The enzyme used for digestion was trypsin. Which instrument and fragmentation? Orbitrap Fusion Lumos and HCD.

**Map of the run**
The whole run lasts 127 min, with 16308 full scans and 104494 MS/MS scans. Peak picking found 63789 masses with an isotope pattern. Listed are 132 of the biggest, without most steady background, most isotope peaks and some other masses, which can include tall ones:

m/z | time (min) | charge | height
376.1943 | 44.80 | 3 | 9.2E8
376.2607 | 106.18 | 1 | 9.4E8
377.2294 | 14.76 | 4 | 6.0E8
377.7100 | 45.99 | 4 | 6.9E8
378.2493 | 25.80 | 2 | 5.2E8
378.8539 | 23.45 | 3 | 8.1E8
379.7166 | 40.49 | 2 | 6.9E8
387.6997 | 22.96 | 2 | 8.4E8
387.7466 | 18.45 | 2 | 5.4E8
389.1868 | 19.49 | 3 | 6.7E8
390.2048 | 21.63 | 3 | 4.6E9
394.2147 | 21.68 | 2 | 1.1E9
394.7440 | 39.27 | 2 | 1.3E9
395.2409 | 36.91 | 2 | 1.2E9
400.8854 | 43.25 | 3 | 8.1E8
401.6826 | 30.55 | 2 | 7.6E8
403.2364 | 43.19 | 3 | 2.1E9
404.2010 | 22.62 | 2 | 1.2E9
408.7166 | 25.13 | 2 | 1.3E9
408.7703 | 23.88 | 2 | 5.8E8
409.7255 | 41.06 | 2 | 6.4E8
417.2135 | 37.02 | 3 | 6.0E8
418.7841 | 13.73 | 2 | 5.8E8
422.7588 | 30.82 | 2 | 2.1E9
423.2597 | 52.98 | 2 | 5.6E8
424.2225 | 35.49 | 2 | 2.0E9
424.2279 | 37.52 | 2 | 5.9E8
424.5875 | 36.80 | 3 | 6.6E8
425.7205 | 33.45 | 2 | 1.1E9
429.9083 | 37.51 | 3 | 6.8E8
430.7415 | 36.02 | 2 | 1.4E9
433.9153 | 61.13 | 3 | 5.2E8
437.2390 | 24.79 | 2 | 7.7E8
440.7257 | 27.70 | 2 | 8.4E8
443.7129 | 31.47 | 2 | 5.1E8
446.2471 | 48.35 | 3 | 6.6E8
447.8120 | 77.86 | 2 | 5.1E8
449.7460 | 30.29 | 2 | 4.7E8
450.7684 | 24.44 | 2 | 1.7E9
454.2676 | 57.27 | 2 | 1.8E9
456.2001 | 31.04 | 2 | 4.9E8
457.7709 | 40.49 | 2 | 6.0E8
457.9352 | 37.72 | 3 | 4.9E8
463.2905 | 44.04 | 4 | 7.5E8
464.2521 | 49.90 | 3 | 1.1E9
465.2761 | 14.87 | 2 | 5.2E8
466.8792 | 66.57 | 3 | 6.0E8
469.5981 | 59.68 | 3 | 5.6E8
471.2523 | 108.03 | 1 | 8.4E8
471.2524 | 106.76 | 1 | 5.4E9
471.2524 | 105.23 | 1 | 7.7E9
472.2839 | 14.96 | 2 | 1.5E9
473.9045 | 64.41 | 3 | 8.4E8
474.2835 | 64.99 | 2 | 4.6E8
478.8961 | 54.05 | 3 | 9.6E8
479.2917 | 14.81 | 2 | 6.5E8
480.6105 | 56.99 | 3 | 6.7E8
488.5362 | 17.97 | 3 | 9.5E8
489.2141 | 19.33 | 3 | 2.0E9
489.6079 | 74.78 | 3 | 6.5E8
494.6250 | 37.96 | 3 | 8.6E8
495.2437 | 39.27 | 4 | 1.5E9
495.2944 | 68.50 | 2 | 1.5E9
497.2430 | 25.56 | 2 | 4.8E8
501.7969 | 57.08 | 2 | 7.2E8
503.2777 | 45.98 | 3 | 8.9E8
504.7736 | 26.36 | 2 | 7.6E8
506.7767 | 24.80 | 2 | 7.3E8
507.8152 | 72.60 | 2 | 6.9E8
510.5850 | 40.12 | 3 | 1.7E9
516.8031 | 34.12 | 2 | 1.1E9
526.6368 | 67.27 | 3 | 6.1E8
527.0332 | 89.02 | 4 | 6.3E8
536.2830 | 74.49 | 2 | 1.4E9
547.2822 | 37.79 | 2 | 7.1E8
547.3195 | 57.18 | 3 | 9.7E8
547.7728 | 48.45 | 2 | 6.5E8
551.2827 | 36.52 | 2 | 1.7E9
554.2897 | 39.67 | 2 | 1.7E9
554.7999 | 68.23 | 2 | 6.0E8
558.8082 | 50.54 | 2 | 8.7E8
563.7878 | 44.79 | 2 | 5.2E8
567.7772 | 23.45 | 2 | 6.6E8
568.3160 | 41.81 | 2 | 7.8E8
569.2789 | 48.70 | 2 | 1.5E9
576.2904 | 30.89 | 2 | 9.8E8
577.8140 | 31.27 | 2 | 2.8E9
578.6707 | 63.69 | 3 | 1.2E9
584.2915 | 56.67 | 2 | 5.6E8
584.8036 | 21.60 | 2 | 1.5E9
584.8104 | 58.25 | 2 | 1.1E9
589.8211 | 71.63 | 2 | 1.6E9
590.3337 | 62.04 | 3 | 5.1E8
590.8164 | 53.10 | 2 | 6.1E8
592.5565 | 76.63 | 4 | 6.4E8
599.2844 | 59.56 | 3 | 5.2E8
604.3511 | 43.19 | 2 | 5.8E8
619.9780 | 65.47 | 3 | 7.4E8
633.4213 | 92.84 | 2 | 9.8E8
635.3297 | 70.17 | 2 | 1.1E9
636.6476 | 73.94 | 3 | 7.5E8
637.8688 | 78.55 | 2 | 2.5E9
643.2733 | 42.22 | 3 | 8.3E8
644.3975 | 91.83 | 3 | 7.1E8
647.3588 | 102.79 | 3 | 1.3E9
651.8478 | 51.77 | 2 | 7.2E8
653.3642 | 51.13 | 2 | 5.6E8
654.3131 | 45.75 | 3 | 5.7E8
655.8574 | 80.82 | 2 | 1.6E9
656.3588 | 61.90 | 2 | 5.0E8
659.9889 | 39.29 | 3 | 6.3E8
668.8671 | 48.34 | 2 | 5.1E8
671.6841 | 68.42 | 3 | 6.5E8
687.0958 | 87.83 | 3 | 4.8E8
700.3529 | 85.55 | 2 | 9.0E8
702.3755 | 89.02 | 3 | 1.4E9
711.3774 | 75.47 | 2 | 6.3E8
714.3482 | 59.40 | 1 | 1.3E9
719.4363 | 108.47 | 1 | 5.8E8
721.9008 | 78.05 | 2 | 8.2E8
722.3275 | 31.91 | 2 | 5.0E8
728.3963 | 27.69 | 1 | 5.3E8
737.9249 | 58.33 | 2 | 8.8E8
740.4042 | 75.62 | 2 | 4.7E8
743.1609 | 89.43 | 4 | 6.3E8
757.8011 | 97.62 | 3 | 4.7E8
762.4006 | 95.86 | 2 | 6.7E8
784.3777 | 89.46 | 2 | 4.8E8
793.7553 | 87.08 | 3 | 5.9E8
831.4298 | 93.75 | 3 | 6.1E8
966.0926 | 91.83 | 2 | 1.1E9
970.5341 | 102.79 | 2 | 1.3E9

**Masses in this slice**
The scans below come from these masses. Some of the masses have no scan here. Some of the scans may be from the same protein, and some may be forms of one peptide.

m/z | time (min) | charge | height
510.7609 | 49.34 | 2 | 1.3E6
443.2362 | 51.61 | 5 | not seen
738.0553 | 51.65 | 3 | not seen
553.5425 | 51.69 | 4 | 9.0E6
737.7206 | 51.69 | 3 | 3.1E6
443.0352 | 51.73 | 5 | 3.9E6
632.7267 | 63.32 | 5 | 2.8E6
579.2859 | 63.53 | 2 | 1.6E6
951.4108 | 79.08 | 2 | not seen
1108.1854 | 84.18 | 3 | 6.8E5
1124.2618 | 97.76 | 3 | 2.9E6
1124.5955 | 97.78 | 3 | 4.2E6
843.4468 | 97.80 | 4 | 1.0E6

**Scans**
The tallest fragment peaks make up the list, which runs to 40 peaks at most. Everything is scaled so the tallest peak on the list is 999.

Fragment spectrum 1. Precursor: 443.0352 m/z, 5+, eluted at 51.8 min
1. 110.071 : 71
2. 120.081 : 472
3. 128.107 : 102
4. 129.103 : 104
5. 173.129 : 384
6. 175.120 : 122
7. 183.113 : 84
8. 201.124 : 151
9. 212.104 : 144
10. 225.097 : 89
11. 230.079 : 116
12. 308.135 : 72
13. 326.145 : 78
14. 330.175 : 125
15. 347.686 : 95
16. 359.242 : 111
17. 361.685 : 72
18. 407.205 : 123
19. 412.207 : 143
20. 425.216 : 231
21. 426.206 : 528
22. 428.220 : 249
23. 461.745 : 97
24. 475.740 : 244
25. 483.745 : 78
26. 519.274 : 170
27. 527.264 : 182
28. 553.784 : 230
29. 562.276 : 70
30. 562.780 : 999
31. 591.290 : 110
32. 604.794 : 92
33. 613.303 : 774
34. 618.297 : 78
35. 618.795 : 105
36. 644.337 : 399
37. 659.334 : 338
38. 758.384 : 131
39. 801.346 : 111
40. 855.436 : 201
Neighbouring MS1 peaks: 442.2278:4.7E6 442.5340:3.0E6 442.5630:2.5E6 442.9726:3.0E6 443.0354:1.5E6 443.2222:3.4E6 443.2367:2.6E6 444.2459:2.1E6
Matched peaks:
110.071,imm H
120.081,imm F
129.103,y1-H2O
330.175,y6^2
361.685,b6^2
426.206,b7^2
475.740,b8^2
553.784,b10^2
659.334,y6
ID: LREEGHEVVGVFTVPDKDGK
Confidence: very likely
Another precursor seems to contribute: HSTVFDNLPNPEDRK (4+), giving b2 225.097, b3 326.145, b4 425.216, y5 644.337, y6 758.384, y7 855.436

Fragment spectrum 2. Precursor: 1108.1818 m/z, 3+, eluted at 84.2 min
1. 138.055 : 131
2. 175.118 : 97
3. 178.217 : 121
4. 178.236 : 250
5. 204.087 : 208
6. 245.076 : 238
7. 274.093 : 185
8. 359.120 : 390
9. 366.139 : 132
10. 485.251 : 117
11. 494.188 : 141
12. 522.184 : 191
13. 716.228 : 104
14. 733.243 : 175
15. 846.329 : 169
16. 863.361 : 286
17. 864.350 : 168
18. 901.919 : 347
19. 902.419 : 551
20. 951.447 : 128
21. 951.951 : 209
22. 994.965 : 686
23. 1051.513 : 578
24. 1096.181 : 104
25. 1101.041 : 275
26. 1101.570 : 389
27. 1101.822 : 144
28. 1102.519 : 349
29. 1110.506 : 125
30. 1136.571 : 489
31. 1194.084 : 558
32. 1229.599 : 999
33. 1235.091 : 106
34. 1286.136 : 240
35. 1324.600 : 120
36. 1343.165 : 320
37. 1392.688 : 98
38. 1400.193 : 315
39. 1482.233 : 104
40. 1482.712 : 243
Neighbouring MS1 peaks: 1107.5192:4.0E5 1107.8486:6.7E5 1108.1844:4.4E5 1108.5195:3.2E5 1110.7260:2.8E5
Matched peaks:
175.118,y1
245.076,b2
359.120,b3
485.251,y3
494.188,a4
522.184,b4
733.243,b6-NH3
846.329,b7-NH3
863.361,b7
901.919,y17^2
902.419,y17^2+i
951.447,y18^2
951.951,y18^2+i
994.965,y19^2
1051.513,y20^2
1101.041,y21^2
1101.822,precursor-NH3^3
1110.506,y10
1136.571,y22^2
1194.084,y23^2
1229.599,y24^2
1286.136,y25^2
1324.600,y12
1343.165,y26^2
1400.193,y27^2
ID: DENYNNLADAVISVGGINHDVTSGAHGDYFR picked at isotope +2
Confidence: near certain

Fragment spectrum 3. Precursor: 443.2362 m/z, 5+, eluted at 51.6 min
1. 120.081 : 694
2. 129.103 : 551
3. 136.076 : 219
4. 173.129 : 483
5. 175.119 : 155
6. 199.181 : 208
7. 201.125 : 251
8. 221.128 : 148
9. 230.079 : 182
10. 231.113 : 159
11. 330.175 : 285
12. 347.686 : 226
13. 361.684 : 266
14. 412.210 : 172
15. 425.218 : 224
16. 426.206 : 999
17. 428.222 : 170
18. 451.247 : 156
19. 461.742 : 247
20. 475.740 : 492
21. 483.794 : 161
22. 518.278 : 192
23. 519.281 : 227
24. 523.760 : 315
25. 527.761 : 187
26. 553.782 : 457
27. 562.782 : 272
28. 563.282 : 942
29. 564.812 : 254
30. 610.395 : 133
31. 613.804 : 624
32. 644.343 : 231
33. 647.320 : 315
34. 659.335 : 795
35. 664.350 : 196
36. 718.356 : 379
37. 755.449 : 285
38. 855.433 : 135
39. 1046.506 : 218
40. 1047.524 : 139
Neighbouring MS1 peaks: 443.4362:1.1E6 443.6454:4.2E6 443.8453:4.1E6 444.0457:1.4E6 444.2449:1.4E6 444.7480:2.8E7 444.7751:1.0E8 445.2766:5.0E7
Matched peaks:
120.081,imm F
129.103,y1-H2O
330.175,y6^2
361.684,b6^2
426.206,b7^2
475.740,b8^2
518.278,b14^3
553.782,b10^2
659.335,y6
ID: LREEGHEVVGVFTVPDKDGK picked at isotope +1
Confidence: very likely

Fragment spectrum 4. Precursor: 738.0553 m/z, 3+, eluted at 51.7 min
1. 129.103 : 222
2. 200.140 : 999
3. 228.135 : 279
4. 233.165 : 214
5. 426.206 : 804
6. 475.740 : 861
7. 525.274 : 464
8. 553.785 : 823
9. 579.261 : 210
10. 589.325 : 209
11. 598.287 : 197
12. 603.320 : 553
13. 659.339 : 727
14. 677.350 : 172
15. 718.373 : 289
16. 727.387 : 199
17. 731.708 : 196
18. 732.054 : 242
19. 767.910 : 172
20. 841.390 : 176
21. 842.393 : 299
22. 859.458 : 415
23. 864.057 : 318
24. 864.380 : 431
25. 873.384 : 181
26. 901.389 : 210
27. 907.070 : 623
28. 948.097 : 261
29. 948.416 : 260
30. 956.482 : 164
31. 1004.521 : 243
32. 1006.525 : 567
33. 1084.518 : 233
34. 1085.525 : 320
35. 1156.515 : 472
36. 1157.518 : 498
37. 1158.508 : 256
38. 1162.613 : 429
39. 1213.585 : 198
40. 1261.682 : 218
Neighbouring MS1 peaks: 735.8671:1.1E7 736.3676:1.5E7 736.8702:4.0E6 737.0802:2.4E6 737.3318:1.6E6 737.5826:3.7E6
Matched peaks:
129.103,y1-H2O
426.206,b7^2
475.740,b8^2
525.274,b9^2
553.785,b10^2
603.320,b11^2
659.339,y6
718.373,b13-H2O^2
767.910,b14-H2O^2
859.458,y8
1004.521,b18^2
1006.525,y9
1162.613,y11
1261.682,y12
ID: LREEGHEVVGVFTVPDKDGK picked at isotope +1
Confidence: very likely

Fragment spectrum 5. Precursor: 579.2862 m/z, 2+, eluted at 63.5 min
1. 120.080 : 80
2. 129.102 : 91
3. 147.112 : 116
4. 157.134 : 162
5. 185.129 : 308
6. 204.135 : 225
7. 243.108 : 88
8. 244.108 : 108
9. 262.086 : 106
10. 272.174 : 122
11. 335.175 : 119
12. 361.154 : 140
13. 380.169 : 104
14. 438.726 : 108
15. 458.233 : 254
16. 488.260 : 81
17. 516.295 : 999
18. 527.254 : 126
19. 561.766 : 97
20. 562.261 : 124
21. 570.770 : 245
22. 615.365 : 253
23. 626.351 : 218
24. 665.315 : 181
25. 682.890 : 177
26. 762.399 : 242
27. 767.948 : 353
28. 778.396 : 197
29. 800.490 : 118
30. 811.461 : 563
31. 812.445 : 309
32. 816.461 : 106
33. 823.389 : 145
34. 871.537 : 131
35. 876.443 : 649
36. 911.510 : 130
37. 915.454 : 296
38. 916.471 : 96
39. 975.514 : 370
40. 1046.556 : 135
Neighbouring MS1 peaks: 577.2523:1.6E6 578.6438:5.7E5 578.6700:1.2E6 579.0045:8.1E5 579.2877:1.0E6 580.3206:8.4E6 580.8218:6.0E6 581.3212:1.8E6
Matched peaks:
129.102,y1-H2O
147.112,y1
204.135,y2
243.108,b2
335.175,y3
380.169,b3
458.233,y8^2
488.260,y5-NH3
570.770,precursor-NH3^2
665.315,y6
778.396,y7
823.389,b7
915.454,y8
ID: NQHIC[Carbamidomethyl]AVMGK
Confidence: very likely

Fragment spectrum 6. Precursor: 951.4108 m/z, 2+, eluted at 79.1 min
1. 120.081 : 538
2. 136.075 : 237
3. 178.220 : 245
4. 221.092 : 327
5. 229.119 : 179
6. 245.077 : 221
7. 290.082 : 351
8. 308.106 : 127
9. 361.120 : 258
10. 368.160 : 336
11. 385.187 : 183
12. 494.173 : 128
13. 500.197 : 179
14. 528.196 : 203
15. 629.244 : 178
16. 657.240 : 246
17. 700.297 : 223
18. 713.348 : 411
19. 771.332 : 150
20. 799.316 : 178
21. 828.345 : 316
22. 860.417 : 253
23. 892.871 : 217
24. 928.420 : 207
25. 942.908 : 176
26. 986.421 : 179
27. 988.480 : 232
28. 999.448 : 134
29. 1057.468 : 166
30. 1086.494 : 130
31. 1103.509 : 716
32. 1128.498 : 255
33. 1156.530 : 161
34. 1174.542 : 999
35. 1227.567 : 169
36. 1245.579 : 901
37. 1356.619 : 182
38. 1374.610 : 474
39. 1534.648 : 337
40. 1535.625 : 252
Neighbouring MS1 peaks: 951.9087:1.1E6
Matched peaks:
120.081,imm F
136.075,imm Y
221.092,b2
229.119,y2-H2O
245.077,internal DE
290.082,internal C[Carbamidomethyl]E
308.106,internal FC[Carbamidomethyl]
361.120,internal C[Carbamidomethyl]EA
368.160,b3
494.173,internal GFC[Carbamidomethyl]E
500.197,a4
528.196,b4
629.244,a5
657.240,b5
713.348,y6
799.316,b7
828.345,b14^2
860.417,y7
892.871,b15^2
942.908,precursor-NH3^2
988.480,y8
1086.494,y9-NH3
1103.509,y9
1156.530,y10-H2O
1174.542,y10
1227.567,y11-H2O
1245.579,y11
1356.619,y12-H2O
1374.610,y12
1534.648,y13
ID: YGFC[Carbamidomethyl]EAADQFHTLDEV
Confidence: near certain

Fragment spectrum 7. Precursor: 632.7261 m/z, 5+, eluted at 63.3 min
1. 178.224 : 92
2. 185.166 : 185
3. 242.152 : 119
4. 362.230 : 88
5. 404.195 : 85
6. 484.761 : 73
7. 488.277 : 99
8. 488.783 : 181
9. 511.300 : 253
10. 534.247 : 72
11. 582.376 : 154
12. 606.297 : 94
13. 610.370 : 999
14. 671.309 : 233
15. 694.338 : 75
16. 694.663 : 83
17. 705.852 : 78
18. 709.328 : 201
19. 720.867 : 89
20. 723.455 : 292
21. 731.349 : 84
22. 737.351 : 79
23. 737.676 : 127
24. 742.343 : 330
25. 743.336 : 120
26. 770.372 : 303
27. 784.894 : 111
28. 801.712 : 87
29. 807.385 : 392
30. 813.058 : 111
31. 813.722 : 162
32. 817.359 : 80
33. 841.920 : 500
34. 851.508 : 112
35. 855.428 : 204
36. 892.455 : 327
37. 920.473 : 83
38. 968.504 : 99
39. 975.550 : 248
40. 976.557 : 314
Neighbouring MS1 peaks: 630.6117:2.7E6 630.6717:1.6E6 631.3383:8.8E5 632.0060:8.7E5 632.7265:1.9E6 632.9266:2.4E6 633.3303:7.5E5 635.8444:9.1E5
Matched peaks:
242.152,internal LQ
362.230,b7^2
484.761,y8^2
511.300,b5
534.247,y4
582.376,a6
606.297,y10^2
610.370,b6
671.309,y5
694.338,y17^3
705.852,y12^2
723.455,b7
737.351,y18^3
742.343,y6
770.372,y19^3
813.058,y20^3
851.508,b8
855.428,y7
892.455,y15^2
968.504,y8
ID: SVRPAVLQVEC[Carbamidomethyl]HPYLAQNELIAHC[Carbamidomethyl]QAR
Confidence: near certain

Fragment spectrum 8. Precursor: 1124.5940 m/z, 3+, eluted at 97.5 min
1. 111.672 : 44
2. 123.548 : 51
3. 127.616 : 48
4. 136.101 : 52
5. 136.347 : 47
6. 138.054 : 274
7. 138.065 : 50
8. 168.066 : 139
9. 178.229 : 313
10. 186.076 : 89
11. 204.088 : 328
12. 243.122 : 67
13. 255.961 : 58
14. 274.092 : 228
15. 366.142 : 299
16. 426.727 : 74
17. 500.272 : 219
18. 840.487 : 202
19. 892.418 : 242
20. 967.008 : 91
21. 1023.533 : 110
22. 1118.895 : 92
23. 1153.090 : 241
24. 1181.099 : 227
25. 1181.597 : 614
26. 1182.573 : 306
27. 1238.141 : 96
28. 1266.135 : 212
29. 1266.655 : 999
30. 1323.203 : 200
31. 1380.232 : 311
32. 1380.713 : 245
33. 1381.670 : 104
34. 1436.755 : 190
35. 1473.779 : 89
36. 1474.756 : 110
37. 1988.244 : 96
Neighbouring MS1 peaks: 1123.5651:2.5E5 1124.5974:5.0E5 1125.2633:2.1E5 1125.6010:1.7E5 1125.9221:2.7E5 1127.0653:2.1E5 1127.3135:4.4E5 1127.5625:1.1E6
Matched peaks: no ion series assigned
ID: no peptide assigned

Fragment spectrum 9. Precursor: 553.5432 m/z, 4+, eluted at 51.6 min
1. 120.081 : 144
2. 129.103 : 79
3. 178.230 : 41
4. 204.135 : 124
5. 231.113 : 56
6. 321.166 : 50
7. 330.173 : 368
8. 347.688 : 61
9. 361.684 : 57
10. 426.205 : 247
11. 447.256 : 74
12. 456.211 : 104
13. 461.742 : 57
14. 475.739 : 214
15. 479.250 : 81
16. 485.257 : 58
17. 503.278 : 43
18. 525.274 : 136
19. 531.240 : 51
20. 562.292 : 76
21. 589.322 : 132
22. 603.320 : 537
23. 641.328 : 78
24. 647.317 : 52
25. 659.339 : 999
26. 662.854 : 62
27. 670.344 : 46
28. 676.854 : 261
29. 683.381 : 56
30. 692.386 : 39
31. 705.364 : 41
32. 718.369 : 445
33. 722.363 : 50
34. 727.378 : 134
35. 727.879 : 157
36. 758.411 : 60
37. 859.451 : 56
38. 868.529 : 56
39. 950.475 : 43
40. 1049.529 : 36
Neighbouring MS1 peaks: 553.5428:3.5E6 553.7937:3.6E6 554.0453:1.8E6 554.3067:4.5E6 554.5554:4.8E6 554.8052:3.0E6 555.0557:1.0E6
The same neutral mass as scan 1, at another charge and at about the same time. Shared peaks include that scan's b6^2, b7^2, b8^2, y6 and y6^2.
Matched peaks:
120.081,imm F
129.103,y1-H2O
204.135,y2
321.166,y6-H2O^2
330.173,y6^2
361.684,b6^2
426.205,b7^2
447.256,y4
456.211,internal PDKD
475.739,b8^2
485.257,b13^3
525.274,b9^2
603.320,b11^2
641.328,y6-H2O
659.339,y6
676.854,b12^2
718.369,b13-H2O^2
722.363,b6
727.378,b13^2
727.879,b13^2+i
758.411,y7
859.451,y8
950.475,b8
ID: LREEGHEVVGVFTVPDKDGK
Confidence: near certain

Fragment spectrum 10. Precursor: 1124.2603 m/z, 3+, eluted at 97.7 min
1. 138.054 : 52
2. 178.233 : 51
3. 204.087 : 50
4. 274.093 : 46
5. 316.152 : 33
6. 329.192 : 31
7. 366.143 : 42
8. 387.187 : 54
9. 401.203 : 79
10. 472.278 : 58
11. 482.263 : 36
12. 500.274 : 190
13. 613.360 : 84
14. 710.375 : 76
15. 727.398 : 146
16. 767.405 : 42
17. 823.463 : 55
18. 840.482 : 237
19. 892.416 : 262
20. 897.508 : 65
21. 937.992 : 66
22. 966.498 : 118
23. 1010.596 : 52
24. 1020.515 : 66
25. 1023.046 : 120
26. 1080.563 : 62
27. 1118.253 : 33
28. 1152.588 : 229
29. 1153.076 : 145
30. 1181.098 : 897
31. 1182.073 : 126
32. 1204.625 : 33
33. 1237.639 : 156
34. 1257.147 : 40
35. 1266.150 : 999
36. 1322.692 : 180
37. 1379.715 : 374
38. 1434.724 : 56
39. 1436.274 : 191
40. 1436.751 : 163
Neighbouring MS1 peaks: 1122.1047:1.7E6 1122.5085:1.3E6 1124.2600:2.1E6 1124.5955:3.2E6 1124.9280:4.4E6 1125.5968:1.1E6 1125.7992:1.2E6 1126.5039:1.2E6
Matched peaks:
316.152,internal TDV
329.192,y3
401.203,b4
472.278,a5
482.263,b5-H2O
500.274,b5
613.360,b6
710.375,b7-NH3
727.398,b7
767.405,y14^2
823.463,b8-NH3
840.482,b8
892.416,y8
897.508,b9
937.992,y17^2
966.498,y18^2
1010.596,b10
1020.515,y9
1023.046,y19^2
1080.563,y20^2
1118.253,precursor-H2O^3
1152.588,y22^2
1181.098,y23^2
1204.625,y11
1237.639,y24^2
1257.147,y25-H2O^2
1266.150,y25^2
1322.692,y26^2
1379.715,y27^2
1434.724,y13
1436.274,y28^2
ID: AITDVINIGIGGSDLGPLMVTEALKPYSSEGPR
Confidence: near certain

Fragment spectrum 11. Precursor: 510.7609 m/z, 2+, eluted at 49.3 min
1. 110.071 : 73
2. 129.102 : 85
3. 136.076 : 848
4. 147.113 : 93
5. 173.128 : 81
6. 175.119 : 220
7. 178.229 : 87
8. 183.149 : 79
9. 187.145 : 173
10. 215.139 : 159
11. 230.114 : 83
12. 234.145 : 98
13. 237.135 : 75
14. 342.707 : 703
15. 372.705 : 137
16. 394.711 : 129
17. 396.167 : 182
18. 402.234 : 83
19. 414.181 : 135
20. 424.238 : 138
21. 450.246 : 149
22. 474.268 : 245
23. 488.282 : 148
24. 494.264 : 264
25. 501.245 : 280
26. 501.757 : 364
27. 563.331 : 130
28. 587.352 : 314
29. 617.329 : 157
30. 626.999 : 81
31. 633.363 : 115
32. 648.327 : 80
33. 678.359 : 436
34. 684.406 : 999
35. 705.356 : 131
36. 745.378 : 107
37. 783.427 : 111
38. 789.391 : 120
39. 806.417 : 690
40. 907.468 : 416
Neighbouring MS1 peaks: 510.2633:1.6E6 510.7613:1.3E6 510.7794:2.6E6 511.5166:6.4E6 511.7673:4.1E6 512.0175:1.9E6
Matched peaks:
110.071,imm H
129.102,y1-H2O
136.076,imm Y
147.113,y1
234.145,y2
372.705,y6^2
396.167,b3-H2O
414.181,b3
494.264,y4
501.757,precursor-H2O^2
ID: EFHIPYSK
Confidence: very likely

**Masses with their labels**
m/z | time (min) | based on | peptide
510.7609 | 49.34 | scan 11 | EFHIPYSK
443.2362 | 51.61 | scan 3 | LREEGHEVVGVFTVPDKDGK picked at isotope +1
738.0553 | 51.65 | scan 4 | LREEGHEVVGVFTVPDKDGK picked at isotope +1
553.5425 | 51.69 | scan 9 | LREEGHEVVGVFTVPDKDGK
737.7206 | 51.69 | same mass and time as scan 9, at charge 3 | LREEGHEVVGVFTVPDKDGK
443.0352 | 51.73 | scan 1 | LREEGHEVVGVFTVPDKDGK
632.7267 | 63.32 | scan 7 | SVRPAVLQVEC[Carbamidomethyl]HPYLAQNELIAHC[Carbamidomethyl]QAR
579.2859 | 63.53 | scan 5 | NQHIC[Carbamidomethyl]AVMGK
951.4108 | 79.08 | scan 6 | YGFC[Carbamidomethyl]EAADQFHTLDEV
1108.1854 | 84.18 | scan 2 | DENYNNLADAVISVGGINHDVTSGAHGDYFR picked at isotope +2
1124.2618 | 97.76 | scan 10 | AITDVINIGIGGSDLGPLMVTEALKPYSSEGPR
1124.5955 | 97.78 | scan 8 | unlabelled
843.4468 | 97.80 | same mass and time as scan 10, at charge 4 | AITDVINIGIGGSDLGPLMVTEALKPYSSEGPR